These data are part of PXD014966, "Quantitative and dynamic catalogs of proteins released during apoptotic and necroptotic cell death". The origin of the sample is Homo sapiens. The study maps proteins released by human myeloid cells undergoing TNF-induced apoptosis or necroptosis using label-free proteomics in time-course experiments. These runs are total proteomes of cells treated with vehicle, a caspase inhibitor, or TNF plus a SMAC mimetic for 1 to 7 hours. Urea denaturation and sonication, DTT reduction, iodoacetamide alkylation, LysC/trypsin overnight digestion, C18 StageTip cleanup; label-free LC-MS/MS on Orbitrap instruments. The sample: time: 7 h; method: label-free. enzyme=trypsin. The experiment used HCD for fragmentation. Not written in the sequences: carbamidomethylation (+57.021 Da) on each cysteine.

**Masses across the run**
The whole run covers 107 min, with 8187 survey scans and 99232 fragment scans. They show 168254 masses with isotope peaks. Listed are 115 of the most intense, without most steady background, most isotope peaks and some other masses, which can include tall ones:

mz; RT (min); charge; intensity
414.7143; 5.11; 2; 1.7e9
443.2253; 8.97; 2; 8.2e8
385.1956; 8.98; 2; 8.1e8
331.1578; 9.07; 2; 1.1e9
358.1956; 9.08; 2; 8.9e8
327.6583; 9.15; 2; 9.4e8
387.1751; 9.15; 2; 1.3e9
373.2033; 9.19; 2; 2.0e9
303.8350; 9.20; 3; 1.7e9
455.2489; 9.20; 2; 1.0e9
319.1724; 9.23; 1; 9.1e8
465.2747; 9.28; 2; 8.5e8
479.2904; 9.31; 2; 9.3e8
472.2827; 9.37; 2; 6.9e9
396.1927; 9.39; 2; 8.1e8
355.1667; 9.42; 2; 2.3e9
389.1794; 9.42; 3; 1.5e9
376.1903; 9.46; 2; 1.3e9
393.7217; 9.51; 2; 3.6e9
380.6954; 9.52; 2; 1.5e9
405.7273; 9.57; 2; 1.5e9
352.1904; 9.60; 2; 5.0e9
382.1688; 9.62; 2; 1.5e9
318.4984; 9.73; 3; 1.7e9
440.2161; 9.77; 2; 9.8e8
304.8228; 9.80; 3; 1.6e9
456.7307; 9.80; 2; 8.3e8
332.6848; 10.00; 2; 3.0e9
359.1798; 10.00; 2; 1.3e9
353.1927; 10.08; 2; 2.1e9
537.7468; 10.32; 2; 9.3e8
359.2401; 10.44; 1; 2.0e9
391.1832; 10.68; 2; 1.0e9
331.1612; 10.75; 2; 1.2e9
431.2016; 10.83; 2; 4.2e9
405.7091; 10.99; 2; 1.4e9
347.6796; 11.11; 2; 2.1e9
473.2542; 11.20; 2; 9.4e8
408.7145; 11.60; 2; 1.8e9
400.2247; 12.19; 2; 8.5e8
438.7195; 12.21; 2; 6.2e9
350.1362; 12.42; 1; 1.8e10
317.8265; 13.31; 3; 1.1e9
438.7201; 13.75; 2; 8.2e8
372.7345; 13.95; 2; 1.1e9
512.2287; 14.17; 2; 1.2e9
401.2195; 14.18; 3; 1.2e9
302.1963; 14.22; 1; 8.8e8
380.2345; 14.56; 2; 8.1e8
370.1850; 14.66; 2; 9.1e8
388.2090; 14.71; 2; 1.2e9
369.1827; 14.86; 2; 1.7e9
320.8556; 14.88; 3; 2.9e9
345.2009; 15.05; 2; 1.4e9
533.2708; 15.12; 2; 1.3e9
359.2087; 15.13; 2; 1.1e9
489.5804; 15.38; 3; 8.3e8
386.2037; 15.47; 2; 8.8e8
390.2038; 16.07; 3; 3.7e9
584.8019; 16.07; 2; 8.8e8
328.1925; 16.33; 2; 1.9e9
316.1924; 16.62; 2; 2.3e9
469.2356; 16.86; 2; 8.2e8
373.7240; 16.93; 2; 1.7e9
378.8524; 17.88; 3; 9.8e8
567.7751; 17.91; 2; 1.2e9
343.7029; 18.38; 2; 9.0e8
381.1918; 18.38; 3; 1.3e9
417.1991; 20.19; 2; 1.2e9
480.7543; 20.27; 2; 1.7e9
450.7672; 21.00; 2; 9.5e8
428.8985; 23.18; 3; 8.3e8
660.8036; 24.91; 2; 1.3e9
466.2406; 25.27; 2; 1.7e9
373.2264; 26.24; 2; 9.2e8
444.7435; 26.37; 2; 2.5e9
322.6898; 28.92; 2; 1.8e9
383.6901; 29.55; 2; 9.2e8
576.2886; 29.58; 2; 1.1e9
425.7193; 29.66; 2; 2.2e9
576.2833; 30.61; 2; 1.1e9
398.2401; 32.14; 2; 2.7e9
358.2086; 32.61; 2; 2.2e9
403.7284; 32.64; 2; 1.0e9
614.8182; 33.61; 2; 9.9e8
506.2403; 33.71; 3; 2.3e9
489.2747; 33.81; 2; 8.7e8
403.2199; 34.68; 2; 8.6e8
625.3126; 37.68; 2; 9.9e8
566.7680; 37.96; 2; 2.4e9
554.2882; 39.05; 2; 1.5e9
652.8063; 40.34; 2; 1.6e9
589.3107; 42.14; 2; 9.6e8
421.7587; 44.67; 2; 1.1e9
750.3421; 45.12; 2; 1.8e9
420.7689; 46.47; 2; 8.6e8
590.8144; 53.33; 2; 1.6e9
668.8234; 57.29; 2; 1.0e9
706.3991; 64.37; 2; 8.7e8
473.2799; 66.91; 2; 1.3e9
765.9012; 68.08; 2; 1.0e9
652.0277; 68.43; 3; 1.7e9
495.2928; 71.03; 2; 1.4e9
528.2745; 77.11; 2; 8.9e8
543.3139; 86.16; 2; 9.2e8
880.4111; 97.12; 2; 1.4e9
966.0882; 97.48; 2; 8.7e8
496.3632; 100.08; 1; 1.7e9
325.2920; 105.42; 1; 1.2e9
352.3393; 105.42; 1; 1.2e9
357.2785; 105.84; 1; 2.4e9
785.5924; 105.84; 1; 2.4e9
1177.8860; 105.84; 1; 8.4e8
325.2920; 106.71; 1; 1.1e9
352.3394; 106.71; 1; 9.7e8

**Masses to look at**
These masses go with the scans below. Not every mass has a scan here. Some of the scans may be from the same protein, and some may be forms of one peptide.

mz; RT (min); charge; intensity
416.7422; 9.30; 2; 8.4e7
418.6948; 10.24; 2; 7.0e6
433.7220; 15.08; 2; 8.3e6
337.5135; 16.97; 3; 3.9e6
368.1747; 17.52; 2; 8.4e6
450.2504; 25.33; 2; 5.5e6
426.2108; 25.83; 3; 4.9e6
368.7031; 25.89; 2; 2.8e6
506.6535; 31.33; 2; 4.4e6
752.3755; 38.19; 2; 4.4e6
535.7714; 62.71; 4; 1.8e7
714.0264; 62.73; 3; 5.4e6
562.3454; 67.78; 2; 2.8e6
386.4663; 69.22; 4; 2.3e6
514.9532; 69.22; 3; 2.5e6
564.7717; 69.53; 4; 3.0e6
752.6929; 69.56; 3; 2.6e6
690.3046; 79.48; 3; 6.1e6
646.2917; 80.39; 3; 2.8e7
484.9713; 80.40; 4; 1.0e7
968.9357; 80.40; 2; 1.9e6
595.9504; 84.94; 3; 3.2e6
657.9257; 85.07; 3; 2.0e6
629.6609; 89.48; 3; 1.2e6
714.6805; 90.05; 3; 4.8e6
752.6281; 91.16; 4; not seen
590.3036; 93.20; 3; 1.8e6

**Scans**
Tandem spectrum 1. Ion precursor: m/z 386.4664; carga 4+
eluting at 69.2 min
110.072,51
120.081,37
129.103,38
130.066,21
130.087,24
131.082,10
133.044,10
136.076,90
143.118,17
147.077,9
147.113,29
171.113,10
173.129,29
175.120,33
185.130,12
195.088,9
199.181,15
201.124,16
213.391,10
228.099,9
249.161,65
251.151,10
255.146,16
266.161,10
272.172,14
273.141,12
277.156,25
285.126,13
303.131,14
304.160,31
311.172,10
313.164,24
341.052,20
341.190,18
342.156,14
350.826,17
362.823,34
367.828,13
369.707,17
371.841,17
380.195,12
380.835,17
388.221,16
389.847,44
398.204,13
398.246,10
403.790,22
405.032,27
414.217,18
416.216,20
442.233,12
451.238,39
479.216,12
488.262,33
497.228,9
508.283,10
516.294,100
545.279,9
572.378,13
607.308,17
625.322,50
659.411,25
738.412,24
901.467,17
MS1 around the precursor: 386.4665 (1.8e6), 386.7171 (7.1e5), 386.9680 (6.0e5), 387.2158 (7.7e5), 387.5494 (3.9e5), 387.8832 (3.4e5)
Peak assignments: 147.113 [y1 +K], 341.190 [y3 +GH], 488.262 [y4 +F], 625.322 [y5 +H], 313.164 [y5²⁺], 738.412 [y6 +L], 369.707 [y6²⁺], 901.467 [y7 +Y], 451.238 [y7²⁺], 201.124 [b2 +LS], 416.216 [b5 +SAG], 129.103 [y1-H2O], 130.087 [y1-NH3], 266.161 [y2-H2O], 398.204 [b5-H2O], 173.129 [a2], 388.221 [a5], 303.131 [int SSAG], 342.156 [int HFG], 414.217 [int YLH], 479.216 [int HFGH], 110.072 [imm(H)], 120.081 [imm(F)], 136.076 [imm(Y)]
Sequence: LSSAGLIYLHFGHK
Certainty: firm

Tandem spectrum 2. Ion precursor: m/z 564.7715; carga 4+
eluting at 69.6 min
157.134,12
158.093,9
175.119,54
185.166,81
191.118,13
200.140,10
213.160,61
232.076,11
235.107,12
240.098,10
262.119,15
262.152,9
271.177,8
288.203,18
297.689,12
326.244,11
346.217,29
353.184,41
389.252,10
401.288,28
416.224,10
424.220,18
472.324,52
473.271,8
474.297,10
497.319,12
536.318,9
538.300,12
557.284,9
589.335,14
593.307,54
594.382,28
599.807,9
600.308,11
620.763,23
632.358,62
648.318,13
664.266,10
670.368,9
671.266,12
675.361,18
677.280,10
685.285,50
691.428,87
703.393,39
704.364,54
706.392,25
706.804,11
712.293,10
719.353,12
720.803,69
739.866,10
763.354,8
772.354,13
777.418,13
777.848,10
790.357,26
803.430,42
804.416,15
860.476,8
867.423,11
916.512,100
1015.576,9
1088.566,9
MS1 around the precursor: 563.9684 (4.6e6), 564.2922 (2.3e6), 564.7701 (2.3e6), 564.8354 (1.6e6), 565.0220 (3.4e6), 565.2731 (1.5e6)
Peak assignments: 175.119 [y1 +R], 288.203 [y2 +L], 401.288 [y3 +L], 472.324 [y4 +A], 632.358 [y5 +C], 703.393 [y6 +A], 620.763 [b11²⁺], 685.285 [b12²⁺ +E], 720.803 [b13²⁺ +A], 158.093 [y1-NH3], 271.177 [y2-NH3], 712.293 [b13-NH3²⁺]
Sequence: IGTHNGTFHCDEALACALLR
Certainty: firm

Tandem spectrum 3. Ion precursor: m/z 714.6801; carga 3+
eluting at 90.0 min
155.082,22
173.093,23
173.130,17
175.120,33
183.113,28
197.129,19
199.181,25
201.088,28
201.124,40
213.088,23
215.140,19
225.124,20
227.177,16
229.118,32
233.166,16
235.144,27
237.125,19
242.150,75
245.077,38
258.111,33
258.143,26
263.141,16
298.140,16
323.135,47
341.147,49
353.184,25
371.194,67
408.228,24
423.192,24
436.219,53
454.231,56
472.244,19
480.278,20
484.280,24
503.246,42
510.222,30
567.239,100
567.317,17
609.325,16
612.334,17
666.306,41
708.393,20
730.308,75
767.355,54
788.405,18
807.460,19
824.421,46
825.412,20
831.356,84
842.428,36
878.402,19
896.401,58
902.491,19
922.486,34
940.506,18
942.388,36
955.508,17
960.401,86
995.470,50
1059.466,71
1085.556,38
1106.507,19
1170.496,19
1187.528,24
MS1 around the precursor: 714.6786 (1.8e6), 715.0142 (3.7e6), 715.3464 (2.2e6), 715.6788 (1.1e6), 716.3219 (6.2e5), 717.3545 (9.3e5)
Peak assignments: 423.192 [y3 +M(ox)EK], 510.222 [y4 +S], 567.239 [y5 +G], 730.308 [y6 +Y], 831.356 [y7 +T], 960.401 [y8 +E], 1059.466 [y9 +V], 1187.528 [y10 +Q], 201.088 [b2 +EA], 472.244 [b5 +ASI], 842.428 [b8 +LQE], 955.508 [b9 +L], 258.143 [y2-H2O], 503.246 [y5-CH4SO], 666.306 [y6-CH4SO], 767.355 [y7-CH4SO], 896.401 [y8-CH4SO], 942.388 [y8-H2O], 995.470 [y9-CH4SO], 1170.496 [y10-NH3], 341.147 [b4-H2O], 454.231 [b5-H2O], 567.317 [b6-H2O], 824.421 [b8-H2O], 173.093 [a2], 173.130 [int SI-CO], 183.113 [int SI-H2O], 199.181 [int IL-CO], 201.124 [int SI], 227.177 [int IL], 229.118 [int VE], 242.150 [int LQ], 258.111 [int QE], 353.184 [int LQE-H2O], 371.194 [int LQE], 484.280 [int ILQE]
Sequence: EAASILQELQVETYGSM(ox)EK
Certainty: firm

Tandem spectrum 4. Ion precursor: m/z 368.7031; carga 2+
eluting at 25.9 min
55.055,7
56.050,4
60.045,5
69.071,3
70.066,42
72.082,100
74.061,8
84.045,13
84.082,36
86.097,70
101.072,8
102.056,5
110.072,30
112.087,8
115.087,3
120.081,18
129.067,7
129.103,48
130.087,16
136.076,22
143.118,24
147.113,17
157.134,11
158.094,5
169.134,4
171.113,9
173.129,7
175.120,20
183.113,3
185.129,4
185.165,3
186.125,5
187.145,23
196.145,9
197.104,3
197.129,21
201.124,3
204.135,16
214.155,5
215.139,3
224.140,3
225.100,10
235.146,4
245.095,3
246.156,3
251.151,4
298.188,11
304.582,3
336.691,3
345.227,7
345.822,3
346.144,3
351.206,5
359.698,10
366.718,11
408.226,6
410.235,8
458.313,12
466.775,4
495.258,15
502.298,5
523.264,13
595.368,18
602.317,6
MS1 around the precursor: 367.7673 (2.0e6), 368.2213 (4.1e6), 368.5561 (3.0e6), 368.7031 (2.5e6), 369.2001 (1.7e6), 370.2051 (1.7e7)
Peak assignments: 147.113 [y1 +K], 204.135 [y2 +G], 351.206 [y3 +F], 408.226 [y4 +G], 495.258 [y5 +S], 129.103 [y1-H2O], 130.087 [y1-NH3], 186.125 [y2-H2O], 224.140 [b2-H2O], 101.072 [a1], 214.155 [a2], 359.698 [prec-H2O²⁺], 60.045 [imm(S)], 84.045 [imm(Q-NH3)], 84.082 [imm(K-NH3)], 86.097 [imm(L/I)], 120.081 [imm(F)]
Sequence: QISGFGK
Certainty: good

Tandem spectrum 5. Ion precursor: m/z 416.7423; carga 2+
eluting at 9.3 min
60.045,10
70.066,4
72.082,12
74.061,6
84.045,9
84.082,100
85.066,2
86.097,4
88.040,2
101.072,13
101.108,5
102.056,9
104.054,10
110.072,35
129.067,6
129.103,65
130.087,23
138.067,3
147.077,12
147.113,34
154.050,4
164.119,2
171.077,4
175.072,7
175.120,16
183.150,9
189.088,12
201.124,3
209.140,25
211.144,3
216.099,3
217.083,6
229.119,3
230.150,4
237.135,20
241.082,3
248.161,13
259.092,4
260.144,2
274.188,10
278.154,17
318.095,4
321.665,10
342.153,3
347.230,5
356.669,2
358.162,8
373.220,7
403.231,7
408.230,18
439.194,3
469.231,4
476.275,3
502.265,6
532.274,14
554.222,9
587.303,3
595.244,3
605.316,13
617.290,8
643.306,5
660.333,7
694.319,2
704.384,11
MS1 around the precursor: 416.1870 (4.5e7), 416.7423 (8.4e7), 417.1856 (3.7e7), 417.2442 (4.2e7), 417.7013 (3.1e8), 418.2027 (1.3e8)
Peak assignments: 147.113 [y1 +K], 248.161 [y2 +T], 347.230 [y3 +V], 476.275 [y4 +E], 605.316 [y5 +E], 704.384 [y6 +V], 129.103 [y1-H2O], 130.087 [y1-NH3], 230.150 [y2-H2O], 587.303 [y5-H2O], 211.144 [b2-NH3], 469.231 [b4-NH3], 101.108 [a1], 408.230 [prec-NH3²⁺], 358.162 [int VEE], 72.082 [imm(V)], 74.061 [imm(T)], 84.045 [imm(E-H2O)], 84.082 [imm(K-NH3)], 102.056 [imm(E)]
Sequence: KVEEVTK
Certainty: firm

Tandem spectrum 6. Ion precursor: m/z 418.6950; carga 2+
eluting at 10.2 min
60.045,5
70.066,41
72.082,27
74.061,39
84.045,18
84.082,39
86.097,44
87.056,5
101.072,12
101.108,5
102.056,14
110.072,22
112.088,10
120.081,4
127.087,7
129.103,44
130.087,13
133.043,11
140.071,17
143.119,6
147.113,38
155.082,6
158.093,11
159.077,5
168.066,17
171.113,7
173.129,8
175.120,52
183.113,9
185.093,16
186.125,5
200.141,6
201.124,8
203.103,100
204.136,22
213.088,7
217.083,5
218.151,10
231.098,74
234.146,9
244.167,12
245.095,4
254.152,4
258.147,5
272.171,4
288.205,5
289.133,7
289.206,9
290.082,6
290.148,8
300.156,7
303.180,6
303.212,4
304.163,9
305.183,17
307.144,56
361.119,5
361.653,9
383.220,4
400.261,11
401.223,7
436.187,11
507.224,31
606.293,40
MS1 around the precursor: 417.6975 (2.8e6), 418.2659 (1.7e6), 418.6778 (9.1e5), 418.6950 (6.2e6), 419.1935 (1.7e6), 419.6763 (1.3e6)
Peak assignments: 147.113 [y1 +K], 307.144 [y2 +C], 436.187 [y3 +E], 507.224 [y4 +A], 606.293 [y5 +V], 231.098 [b2 +TE], 129.103 [y1-H2O], 130.087 [y1-NH3], 289.133 [y2-H2O], 213.088 [b2-H2O], 74.061 [a1], 203.103 [a2], 143.119 [int VA-CO], 171.113 [int VA], 290.082 [int EC], 300.156 [int EVA], 361.119 [int AEC], 72.082 [imm(V)], 84.045 [imm(E-H2O)], 84.082 [imm(K-NH3)], 101.108 [imm(K)], 102.056 [imm(E)], 133.043 [imm(C(cam))]
Sequence: TEVAECK
Certainty: firm

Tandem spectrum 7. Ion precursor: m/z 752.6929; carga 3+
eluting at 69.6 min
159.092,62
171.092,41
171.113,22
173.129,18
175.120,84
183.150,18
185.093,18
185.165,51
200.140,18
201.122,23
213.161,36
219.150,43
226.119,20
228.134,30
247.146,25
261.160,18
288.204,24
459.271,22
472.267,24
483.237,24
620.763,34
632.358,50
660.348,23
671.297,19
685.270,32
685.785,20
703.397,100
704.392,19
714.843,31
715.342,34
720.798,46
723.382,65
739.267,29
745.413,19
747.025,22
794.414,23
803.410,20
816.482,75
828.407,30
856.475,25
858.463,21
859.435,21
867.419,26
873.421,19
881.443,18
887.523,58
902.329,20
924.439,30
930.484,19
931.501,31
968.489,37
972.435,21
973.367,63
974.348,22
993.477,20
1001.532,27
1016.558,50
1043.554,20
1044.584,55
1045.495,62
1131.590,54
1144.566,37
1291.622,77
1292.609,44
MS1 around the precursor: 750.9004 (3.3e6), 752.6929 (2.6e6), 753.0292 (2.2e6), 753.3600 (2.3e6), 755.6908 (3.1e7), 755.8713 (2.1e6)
The same neutral mass as scan 2, in a different charge state and at about the same time. Shared peaks include scan 2's b11²⁺, b13²⁺, y1, y2, y5 and y6.
Peak assignments: 175.120 [y1 +R], 288.204 [y2 +L], 632.358 [y5 +CAL], 703.397 [y6 +A], 816.482 [y7 +L], 887.523 [y8 +A], 1016.558 [y9 +E], 1131.590 [y10 +D], 1291.622 [y11 +C], 714.843 [y12²⁺ +H], 867.419 [y15²⁺ +GTF], 924.439 [y16²⁺ +N], 171.113 [b2 +IG], 828.407 [b8], 483.237 [b9²⁺ +H], 620.763 [b11²⁺ +CD], 720.798 [b13²⁺ +EA], 747.025 [prec-NH3³⁺], 715.342 [y12²⁺ M+1]
Sequence: IGTHNGTFHCDEALACALLR
Certainty: firm

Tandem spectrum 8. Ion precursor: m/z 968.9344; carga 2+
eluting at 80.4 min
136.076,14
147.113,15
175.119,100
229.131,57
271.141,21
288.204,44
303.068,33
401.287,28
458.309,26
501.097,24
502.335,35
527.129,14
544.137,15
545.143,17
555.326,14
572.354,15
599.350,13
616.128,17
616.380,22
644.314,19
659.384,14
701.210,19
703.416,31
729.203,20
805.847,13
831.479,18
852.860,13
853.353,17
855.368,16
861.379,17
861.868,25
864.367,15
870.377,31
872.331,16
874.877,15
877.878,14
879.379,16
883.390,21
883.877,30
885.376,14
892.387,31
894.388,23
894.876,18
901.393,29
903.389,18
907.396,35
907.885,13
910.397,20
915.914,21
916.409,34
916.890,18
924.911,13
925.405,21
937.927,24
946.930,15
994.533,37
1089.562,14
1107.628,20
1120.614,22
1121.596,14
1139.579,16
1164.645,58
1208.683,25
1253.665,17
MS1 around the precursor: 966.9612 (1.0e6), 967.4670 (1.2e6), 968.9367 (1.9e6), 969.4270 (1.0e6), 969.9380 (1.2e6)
Peak assignments: 175.119 [y1 +R], 288.204 [y2 +L], 401.287 [y3 +I], 502.335 [y4 +T], 616.380 [y5 +N], 703.416 [y6 +S], 831.479 [y7 +Q], 994.533 [y8 +Y], 1107.628 [y9 +L], 1208.683 [y10 +T], 501.097 [b4], 616.128 [b5 +D], 729.203 [b6 +L], 599.350 [y5-NH3], 701.210 [a6], 136.076 [imm(Y)]
Sequence: FQDGDLTLYQSNTILR, carrying an iron(III) ion in place of three protons (+52.911 Da) at an undetermined site
Certainty: good

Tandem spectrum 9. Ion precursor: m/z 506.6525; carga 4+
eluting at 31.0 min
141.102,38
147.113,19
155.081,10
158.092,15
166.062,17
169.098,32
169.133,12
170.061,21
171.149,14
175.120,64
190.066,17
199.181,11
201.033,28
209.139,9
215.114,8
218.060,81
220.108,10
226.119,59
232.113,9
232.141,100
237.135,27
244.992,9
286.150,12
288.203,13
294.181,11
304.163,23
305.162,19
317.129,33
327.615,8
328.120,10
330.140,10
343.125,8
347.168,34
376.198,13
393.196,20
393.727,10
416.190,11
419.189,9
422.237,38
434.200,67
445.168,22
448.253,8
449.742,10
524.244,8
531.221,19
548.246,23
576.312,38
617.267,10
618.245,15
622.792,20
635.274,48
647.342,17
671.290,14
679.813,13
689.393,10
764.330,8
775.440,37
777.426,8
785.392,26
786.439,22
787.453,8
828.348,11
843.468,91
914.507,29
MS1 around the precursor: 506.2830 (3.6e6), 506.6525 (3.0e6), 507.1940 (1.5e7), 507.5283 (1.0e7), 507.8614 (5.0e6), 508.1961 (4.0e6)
Peak assignments: nothing assigned
Sequence: unknown

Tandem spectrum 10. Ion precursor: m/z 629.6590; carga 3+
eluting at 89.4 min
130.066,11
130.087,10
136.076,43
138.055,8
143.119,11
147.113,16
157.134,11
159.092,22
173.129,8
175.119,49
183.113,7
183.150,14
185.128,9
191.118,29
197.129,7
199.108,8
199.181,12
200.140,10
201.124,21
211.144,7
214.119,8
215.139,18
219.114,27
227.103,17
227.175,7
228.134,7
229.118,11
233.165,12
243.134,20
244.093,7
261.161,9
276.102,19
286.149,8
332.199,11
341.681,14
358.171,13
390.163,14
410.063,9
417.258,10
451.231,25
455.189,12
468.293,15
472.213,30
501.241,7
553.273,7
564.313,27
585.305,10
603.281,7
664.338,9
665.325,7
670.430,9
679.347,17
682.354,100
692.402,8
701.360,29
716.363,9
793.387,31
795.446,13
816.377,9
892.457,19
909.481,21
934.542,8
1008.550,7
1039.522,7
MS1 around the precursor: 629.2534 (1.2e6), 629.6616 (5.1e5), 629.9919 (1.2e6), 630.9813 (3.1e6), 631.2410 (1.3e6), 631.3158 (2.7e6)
Peak assignments: 147.113 [y1 +K], 358.171 [y4 +GN(-nh3)G], 472.213 [y5 +N], 585.305 [y6 +I], 682.354 [y7 +P], 341.681 [y7²⁺], 795.446 [y8 +L], 909.481 [y9 +N], 1008.550 [y10 +V], 219.114 [b2 +AF], 332.199 [b3 +L], 716.363 [b7], 130.087 [y1-NH3], 455.189 [y5-NH3], 665.325 [y7-NH3], 892.457 [y9-NH3], 191.118 [a2], 603.281 [int PEYVN], 136.076 [imm(Y)]
Sequence: AFLASPEYVNLPINGN(-nh3)GK
Certainty: fair
Runners-up: AFLASPEYVNLPIN(-nh3)GNGK (speculative)
Localization is not certain.

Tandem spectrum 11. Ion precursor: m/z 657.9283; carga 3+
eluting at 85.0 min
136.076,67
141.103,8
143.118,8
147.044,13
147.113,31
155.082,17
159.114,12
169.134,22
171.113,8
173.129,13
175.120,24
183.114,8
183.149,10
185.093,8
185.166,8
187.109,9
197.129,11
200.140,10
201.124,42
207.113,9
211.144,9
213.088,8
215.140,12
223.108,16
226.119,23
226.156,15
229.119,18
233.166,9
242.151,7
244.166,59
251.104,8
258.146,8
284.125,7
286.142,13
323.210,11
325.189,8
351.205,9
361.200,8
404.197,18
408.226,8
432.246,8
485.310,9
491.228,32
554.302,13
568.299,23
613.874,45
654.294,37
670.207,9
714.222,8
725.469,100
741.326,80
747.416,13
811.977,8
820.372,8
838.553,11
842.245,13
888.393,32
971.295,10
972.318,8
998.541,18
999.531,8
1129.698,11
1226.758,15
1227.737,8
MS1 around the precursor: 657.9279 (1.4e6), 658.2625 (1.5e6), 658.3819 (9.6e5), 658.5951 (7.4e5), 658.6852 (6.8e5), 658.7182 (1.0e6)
Peak assignments: 147.113 [y1 +K], 244.166 [y2 +P], 404.197 [y3 +C], 491.228 [y4 +S], 654.294 [y5 +Y], 741.326 [y6 +S], 888.393 [y7 +F], 842.245 [b7], 971.295 [b8 +E], 226.156 [y2-H2O], 325.189 [int PQV], 136.076 [imm(Y)]
Sequence: GDPQVYEELFSYSCPK plus an iron(III) ion in place of three protons (+52.911 Da), site not determined
Certainty: good

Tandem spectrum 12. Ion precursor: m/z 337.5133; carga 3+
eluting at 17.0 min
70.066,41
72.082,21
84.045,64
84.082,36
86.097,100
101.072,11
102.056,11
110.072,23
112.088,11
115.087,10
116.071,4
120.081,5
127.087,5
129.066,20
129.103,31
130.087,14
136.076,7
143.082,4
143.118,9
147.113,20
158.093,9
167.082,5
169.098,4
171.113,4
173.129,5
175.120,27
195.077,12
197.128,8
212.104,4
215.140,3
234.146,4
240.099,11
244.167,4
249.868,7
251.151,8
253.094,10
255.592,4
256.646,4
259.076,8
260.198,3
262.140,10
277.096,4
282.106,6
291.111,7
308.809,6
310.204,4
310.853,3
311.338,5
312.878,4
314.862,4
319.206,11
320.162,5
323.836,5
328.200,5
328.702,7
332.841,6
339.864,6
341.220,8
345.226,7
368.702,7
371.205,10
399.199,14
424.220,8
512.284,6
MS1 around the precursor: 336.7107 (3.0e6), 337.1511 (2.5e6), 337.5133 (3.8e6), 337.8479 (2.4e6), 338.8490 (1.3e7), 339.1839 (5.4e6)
Peak assignments: 147.113 [y1 +K], 262.140 [y2 +D], 399.199 [y3 +H], 512.284 [y4 +L], 256.646 [y4²⁺], 129.103 [y1-H2O], 130.087 [y1-NH3], 368.702 [y6-NH3²⁺], 240.099 [b2-H2O], 102.056 [a1], 84.045 [imm(E-H2O)], 84.082 [imm(K-NH3)], 86.097 [imm(L/I)], 101.072 [imm(Q)], 110.072 [imm(H)]
Sequence: EQQLLHDK
Certainty: firm

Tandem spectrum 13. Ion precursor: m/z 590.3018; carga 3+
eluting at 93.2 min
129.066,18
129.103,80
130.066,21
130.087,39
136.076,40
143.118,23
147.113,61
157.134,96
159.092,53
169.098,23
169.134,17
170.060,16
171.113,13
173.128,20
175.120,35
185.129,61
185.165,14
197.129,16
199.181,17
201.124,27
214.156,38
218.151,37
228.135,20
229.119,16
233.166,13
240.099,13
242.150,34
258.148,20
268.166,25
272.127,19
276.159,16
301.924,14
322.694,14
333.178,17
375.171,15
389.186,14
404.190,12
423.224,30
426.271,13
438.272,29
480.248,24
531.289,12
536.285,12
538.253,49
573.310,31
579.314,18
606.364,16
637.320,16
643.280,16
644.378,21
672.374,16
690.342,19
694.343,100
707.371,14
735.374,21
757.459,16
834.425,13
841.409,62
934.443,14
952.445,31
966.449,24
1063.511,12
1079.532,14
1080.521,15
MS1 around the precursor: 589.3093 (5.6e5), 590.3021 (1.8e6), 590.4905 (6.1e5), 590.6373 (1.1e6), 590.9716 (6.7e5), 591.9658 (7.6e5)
Peak assignments: 147.113 [y1 +K], 276.159 [y2 +E], 423.224 [y3 +F], 538.253 [y4 +D], 637.320 [y5 +V], 694.343 [y6 +G], 841.409 [y7 +F], 185.129 [b2 +AL], 426.271 [b4 +LQ], 573.310 [b5 +M(ox)], 672.374 [b6 +V], 129.103 [y1-H2O], 130.087 [y1-NH3], 258.148 [y2-H2O], 130.066 [y2-NH3²⁺], 952.445 [y8-NH3], 157.134 [a2], 644.378 [a6], 214.156 [int LQ-CO], 228.135 [int VQ], 242.150 [int LQ], 272.127 [int GVD], 375.171 [int QM(ox)V], 389.186 [int LQM(ox)]
Sequence: ALLQM(ox)VQQFGVDFEK
Certainty: firm

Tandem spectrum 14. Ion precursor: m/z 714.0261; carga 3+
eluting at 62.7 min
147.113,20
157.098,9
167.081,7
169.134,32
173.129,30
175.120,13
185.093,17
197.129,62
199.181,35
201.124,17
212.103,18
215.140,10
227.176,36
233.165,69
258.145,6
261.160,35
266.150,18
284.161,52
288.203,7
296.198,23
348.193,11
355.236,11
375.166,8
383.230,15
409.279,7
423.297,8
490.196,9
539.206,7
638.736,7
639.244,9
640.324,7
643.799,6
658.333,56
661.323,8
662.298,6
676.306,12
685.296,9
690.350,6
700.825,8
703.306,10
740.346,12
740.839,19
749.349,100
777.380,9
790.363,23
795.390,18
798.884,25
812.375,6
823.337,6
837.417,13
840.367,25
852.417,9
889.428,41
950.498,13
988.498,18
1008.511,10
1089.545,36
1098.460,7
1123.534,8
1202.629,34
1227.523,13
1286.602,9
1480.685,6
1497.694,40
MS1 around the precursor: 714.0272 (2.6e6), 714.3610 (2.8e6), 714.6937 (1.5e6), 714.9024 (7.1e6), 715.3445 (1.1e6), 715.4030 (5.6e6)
Peak assignments: 147.113 [y1 +K], 658.333 [y5], 795.390 [y6 +H], 1008.511 [y8 +NV], 1123.534 [y9 +D], 1286.602 [y10 +Y], 643.799 [y10²⁺], 700.825 [y11²⁺ +N], 1497.694 [y12 +P], 749.349 [y12²⁺], 798.884 [y13²⁺ +V], 261.160 [b2 +FL], 348.193 [b3 +S], 740.346 [y12-H2O²⁺], 740.839 [y12-NH3²⁺], 790.363 [y13-NH3²⁺], 988.498 [y17-NH3²⁺], 233.165 [a2], 266.150 [int SPV-H2O], 284.161 [int SPV], 296.198 [int PVV], 375.166 [int PNY], 383.230 [int SPVV], 490.196 [int PNYD], 703.306 [int PNYDNV]
Sequence: FLSPVVPNYDNVHPNYHK
Certainty: firm

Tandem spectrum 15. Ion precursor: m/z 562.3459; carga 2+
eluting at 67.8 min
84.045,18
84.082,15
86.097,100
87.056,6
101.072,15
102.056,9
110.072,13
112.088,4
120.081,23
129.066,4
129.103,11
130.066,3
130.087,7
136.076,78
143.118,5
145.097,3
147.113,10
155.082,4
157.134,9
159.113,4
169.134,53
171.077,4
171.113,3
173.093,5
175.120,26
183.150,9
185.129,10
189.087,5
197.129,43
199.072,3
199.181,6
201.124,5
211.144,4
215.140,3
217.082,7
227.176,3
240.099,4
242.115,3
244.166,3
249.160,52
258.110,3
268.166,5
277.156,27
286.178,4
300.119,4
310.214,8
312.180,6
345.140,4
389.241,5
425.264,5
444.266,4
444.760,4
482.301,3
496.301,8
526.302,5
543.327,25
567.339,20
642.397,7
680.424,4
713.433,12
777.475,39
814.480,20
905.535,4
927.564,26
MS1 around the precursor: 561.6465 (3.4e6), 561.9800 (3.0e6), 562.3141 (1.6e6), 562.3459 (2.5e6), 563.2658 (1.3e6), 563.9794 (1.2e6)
Peak assignments: 175.120 [y1 +R], 543.327 [y5], 642.397 [y6 +V], 713.433 [y7 +A], 814.480 [y8 +T], 927.564 [y9 +L], 197.129 [b2 +PV], 310.214 [b3 +L], 482.301 [b5 +TA], 526.302 [y5-NH3], 169.134 [a2], 268.166 [int AVP], 286.178 [int LTA], 86.097 [imm(L/I)], 112.088 [imm(R-NH3)]
Sequence: PVLTAVPGITR
Certainty: firm

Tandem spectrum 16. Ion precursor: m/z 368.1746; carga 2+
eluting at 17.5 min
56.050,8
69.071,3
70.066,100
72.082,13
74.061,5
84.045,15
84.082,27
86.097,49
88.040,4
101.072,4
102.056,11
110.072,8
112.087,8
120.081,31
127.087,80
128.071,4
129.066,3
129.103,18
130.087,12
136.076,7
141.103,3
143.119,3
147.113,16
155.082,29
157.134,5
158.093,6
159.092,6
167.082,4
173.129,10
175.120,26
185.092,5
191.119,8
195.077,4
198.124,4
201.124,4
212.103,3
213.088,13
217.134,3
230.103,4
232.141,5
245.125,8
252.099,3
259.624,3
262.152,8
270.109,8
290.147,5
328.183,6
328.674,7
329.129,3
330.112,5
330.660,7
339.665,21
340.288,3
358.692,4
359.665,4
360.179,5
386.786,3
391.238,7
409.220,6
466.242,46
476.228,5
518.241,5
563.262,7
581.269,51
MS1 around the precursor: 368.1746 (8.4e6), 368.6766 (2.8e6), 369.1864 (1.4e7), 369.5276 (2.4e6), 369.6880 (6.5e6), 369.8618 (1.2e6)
Peak assignments: 175.120 [y1 +R], 262.152 [y2 +S], 409.220 [y3 +F], 466.242 [y4 +G], 581.269 [y5 +D], 339.665 [y6²⁺ +P], 155.082 [b2 +GP], 270.109 [b3 +D], 158.093 [y1-NH3], 245.125 [y2-NH3], 563.262 [y5-H2O], 330.660 [y6-H2O²⁺], 252.099 [b3-H2O], 127.087 [a2], 359.665 [prec-NH3²⁺], 185.092 [int PD-CO], 213.088 [int PD], 70.066 [imm(P)], 88.040 [imm(D)], 112.087 [imm(R-NH3)], 120.081 [imm(F)]
Sequence: GPDGFSR
Certainty: firm

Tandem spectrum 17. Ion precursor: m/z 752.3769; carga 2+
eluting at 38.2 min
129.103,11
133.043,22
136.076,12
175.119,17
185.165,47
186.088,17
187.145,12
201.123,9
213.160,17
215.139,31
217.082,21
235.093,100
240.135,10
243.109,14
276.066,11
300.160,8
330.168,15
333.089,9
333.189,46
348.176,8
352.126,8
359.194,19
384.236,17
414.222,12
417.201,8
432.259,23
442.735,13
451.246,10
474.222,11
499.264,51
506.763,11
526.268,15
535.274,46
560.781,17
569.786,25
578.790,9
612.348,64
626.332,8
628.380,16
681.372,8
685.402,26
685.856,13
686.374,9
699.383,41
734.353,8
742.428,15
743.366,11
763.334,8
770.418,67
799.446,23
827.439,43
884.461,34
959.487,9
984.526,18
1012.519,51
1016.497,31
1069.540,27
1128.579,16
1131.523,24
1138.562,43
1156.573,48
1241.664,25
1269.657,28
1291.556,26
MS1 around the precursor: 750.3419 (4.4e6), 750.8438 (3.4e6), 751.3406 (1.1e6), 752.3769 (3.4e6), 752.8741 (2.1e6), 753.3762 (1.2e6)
Peak assignments: 235.093 [y2 +TD], 348.176 [y3 +L], 384.236 [b3 +RVQ], 499.264 [b4 +D], 612.348 [b5 +L], 699.383 [b6 +S], 770.418 [b7 +A], 827.439 [b8 +G], 414.222 [b8²⁺], 884.461 [b9 +G], 442.735 [b9²⁺], 1012.519 [b10 +Q], 506.763 [b10²⁺], 1069.540 [b11 +G], 535.274 [b11²⁺], 1156.573 [b12 +S], 578.790 [b12²⁺], 1269.657 [b13 +L], 685.856 [b14²⁺ +T], 217.082 [y2-H2O], 330.168 [y3-H2O], 417.201 [y4-H2O], 474.222 [y5-H2O], 681.372 [b6-H2O], 526.268 [b11-H2O²⁺], 1138.562 [b12-H2O], 569.786 [b12-H2O²⁺], 626.332 [b13-H2O²⁺], 799.446 [a8], 984.526 [a10], 1128.579 [a12], 1241.664 [a13], 743.366 [prec-H2O²⁺], 186.088 [int GQ], 187.145 [int LT-CO], 201.123 [int LS], 215.139 [int LT], 243.109 [int GGQ], 359.194 [int GSLT]
Sequence: RVQDLSAGGQGSLTD
Certainty: firm

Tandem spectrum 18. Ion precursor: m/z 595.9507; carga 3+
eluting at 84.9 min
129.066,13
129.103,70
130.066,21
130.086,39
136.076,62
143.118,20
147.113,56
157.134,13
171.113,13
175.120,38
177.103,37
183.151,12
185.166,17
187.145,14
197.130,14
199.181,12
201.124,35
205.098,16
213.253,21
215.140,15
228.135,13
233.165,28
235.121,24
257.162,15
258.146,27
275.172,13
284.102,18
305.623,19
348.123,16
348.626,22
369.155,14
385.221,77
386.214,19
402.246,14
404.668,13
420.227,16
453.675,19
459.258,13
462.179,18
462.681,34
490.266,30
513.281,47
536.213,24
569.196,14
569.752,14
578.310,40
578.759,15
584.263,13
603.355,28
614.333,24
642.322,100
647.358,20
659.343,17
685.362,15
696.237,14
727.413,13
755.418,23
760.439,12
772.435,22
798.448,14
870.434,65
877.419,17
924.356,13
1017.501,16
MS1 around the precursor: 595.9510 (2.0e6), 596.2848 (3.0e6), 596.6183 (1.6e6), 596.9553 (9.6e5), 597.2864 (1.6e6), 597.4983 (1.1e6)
Peak assignments: 147.113 [y1 +K], 275.172 [y2 +Q], 490.266 [y4 +SQ], 603.355 [y5 +L], 385.221 [b3 +RLD], 513.281 [b4 +Q], 348.123 [b5²⁺ +E(fe)], 404.668 [b6²⁺ +L], 462.179 [b7²⁺ +D], 129.103 [y1-H2O], 130.086 [y1-NH3], 257.162 [y2-H2O], 258.146 [y2-NH3], 386.214 [y3-NH3]
Sequence: RLDQELDFILSQQK with an iron(III) ion in place of three protons (+52.911 Da) (unlocalised)
Certainty: good

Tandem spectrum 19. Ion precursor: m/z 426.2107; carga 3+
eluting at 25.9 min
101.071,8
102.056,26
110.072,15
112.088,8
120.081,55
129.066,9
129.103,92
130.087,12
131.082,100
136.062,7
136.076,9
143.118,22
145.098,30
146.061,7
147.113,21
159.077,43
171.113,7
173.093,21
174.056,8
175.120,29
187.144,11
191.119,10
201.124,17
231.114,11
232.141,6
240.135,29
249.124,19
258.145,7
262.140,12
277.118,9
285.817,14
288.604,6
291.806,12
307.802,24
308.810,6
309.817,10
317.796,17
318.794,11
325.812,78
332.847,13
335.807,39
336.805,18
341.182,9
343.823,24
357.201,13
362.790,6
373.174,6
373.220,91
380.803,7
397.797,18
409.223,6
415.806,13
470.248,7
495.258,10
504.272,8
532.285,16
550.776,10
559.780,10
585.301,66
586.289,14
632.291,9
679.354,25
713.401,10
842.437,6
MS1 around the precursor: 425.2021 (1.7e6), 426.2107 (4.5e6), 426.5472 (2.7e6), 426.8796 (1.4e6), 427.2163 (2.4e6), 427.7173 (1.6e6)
Peak assignments: 175.120 [y1 +R], 373.220 [y3 +PT], 585.301 [y5 +PD], 713.401 [y6 +K], 357.201 [y6²⁺], 842.437 [y7 +E], 495.258 [y8²⁺ +F], 559.780 [y9²⁺ +E], 159.077 [b2 +SA], 550.776 [y9-H2O²⁺], 586.289 [y10-H2O²⁺], 131.082 [a2], 341.182 [int KPD], 102.056 [imm(E)], 112.088 [imm(R-NH3)], 120.081 [imm(F)]
Sequence: SAEFEKPDPTR
Certainty: firm

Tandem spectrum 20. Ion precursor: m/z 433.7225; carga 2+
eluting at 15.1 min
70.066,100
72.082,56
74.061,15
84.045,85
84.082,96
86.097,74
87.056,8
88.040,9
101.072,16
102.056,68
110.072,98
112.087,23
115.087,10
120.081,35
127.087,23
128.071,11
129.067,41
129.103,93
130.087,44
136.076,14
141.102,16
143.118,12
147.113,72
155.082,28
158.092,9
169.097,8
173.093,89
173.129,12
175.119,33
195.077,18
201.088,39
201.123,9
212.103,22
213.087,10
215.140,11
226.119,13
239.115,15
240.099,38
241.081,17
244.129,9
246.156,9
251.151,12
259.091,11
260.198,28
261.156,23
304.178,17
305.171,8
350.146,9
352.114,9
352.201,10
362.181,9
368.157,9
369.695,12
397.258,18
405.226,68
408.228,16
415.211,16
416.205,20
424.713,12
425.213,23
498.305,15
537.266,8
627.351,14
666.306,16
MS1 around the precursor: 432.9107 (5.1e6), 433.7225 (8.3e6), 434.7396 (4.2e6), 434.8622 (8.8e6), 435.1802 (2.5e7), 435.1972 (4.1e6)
Peak assignments: 147.113 [y1 +K], 260.198 [y2 +L], 397.258 [y3 +H], 498.305 [y4 +T], 627.351 [y5 +E], 240.099 [b2 +(pyro)-QQ], 129.103 [y1-H2O], 130.087 [y1-NH3], 305.171 [y5-H2O²⁺], 369.695 [y6-NH3²⁺], 352.114 [b3-NH3], 84.045 [a1], 212.103 [a2], 425.213 [prec-NH3²⁺], 350.146 [int ETH-H2O], 352.201 [int THL], 368.157 [int ETH], 74.061 [imm(T)], 84.082 [imm(K-NH3)], 86.097 [imm(L/I)], 101.072 [imm(Q)], 102.056 [imm(E)], 110.072 [imm(H)]
Sequence: (pyro)-QQETHLK
Certainty: firm

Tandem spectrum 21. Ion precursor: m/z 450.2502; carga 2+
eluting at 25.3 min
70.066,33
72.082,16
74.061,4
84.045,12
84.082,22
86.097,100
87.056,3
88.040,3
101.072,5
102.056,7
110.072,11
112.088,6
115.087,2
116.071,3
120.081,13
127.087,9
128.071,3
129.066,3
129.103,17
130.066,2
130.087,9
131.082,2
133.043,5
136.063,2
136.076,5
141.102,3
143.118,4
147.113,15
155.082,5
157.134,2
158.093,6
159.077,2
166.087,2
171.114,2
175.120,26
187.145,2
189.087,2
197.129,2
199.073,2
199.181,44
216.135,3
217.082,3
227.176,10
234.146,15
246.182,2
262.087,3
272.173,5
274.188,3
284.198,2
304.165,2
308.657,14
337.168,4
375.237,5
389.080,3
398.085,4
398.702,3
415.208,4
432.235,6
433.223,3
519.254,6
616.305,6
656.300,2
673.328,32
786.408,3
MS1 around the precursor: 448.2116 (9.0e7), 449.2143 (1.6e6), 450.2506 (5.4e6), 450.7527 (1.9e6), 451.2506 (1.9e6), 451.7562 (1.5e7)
Peak assignments: 175.120 [y1 +R], 304.165 [y2 +E], 519.254 [y4 +SQ], 616.305 [y5 +P], 308.657 [y5²⁺], 673.328 [y6 +G], 337.168 [y6²⁺], 786.408 [y7 +L], 227.176 [b2 +LL], 284.198 [b3 +G], 158.093 [y1-NH3], 656.300 [y6-NH3], 199.181 [a2], 127.087 [int GP-CO], 143.118 [int LG-CO], 155.082 [int GP], 171.114 [int LG], 70.066 [imm(P)], 84.045 [imm(E-H2O)], 86.097 [imm(L/I)], 101.072 [imm(Q)], 102.056 [imm(E)], 112.088 [imm(R-NH3)]
Sequence: LLGPSQER
Certainty: firm

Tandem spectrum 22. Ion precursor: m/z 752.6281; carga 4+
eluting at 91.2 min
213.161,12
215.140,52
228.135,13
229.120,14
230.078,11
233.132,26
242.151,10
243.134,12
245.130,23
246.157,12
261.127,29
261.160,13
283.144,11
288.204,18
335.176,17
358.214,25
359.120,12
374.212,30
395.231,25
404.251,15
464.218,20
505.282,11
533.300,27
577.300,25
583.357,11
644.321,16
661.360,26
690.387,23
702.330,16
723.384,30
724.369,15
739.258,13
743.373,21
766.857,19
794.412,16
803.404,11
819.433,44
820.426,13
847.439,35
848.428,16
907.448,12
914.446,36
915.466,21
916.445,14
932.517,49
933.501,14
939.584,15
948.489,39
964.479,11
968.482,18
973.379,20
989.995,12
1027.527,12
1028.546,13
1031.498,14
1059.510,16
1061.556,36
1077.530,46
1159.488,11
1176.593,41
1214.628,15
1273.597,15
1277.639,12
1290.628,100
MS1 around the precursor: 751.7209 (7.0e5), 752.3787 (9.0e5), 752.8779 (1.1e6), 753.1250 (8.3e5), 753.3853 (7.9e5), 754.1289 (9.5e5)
Peak assignments: 404.251 [y4], 533.300 [y5 +E], 661.360 [y6 +Q], 847.439 [y7 +W], 948.489 [y8 +T], 1077.530 [y9 +E], 1176.593 [y10 +V], 1277.639 [y11 +T], 261.127 [b2 +M(ox)L], 374.212 [b3 +L], 702.330 [b12²⁺], 766.857 [b13²⁺ +E], 916.445 [b16²⁺ +VVT], 644.321 [y6-NH3], 1059.510 [y9-H2O], 794.412 [y14-NH3²⁺], 1273.597 [y22-NH3²⁺], 907.448 [b16-H2O²⁺], 233.132 [a2]
Sequence: M(ox)LLADQGQSWKEEVVTVETWQEGSLK
Certainty: good

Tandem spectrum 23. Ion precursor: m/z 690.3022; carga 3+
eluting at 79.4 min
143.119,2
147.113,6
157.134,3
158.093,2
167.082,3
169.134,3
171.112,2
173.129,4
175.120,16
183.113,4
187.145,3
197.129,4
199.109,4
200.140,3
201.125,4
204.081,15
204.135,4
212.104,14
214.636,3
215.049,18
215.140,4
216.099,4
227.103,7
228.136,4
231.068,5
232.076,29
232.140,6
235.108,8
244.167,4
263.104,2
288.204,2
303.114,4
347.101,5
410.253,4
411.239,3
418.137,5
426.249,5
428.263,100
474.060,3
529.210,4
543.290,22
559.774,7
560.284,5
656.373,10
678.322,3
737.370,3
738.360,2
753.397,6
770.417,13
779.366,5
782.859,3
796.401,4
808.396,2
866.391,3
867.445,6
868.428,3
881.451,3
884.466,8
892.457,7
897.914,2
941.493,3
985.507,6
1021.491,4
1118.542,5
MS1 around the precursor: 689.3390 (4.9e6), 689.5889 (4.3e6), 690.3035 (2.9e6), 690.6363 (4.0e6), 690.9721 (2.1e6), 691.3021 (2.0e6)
Peak assignments: nothing assigned
Sequence: none found

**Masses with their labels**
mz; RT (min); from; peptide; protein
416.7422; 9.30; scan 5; KVEEVTK; NUP62
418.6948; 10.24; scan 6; TEVAECK; GTF3C4
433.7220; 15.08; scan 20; (pyro)-QQETHLK; TXLNA
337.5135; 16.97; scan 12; EQQLLHDK; PNISR
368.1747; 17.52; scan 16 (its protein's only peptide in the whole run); GPDGFSR; GEMIN7 (rests on one peptide)
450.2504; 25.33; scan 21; LLGPSQER; HAUS4
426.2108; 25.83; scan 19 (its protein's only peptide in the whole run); SAEFEKPDPTR; ZCCHC17 (rests on one peptide)
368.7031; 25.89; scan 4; QISGFGK; CD46
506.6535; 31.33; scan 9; unknown; -
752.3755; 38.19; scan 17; RVQDLSAGGQGSLTD; TXLNA
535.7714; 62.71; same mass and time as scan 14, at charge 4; FLSPVVPNYDNVHPNYHK; EIF3L
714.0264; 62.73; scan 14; FLSPVVPNYDNVHPNYHK; EIF3L
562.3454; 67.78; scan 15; PVLTAVPGITR; ZC3H11A
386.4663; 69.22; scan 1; LSSAGLIYLHFGHK; MYG1
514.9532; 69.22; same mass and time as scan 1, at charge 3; LSSAGLIYLHFGHK; MYG1
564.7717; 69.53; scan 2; IGTHNGTFHCDEALACALLR; MYG1
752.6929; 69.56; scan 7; IGTHNGTFHCDEALACALLR; MYG1
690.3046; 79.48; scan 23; unknown; -
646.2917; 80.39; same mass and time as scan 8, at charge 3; FQDGDLTLYQSNTILR and an iron(III) ion in place of three protons (+52.911 Da), position not fixed by the fragments; GSTP1
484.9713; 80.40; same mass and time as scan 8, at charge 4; FQDGDLTLYQSNTILR plus an iron(III) ion in place of three protons (+52.911 Da), site not determined; GSTP1
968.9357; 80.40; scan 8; FQDGDLTLYQSNTILR + an iron(III) ion in place of three protons (+52.911 Da) (site open); GSTP1
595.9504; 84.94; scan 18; RLDQELDFILSQQK plus an iron(III) ion in place of three protons (+52.911 Da), site not determined; NUP62
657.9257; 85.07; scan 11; GDPQVYEELFSYSCPK with an iron(III) ion in place of three protons (+52.911 Da); the site is not settled; EIF3L
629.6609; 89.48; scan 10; AFLASPEYVNLPINGN(-nh3)GK (uncertain); GSTP1, if the peptide is right
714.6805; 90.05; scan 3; EAASILQELQVETYGSM(ox)EK; PSMD12
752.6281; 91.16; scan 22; M(ox)LLADQGQSWKEEVVTVETWQEGSLK; GSTP1
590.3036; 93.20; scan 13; ALLQM(ox)VQQFGVDFEK; DNM2

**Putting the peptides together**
- Scans 1, 2 and 7: 2 peptides of MYG1 exonuclease (MYG1, Q9HB07). These scans cover residues 47-66 and 129-142 of its 376 residues.
- Scans 5 and 18: 2 peptides of Nuclear pore glycoprotein p62 (NUP62, P37198). These scans cover residues 388-401 and 498-504 of its 522 residues.
- Scans 8 and 22: 2 peptides of Glutathione S-transferase P (GSTP1, P09211). These scans cover residues 20-45 and 56-71 of its 210 residues. Scan 10 may belong here too.
- Scans 11 and 14: 2 peptides of Eukaryotic translation initiation factor 3 subunit L (EIF3L, Q9Y262). These scans cover residues 404-437 of its 564 residues.
- Scans 17 and 20: 2 peptides of Alpha-taxilin (TXLNA, P40222). These scans cover residues 378-384 and 484-498 of its 546 residues.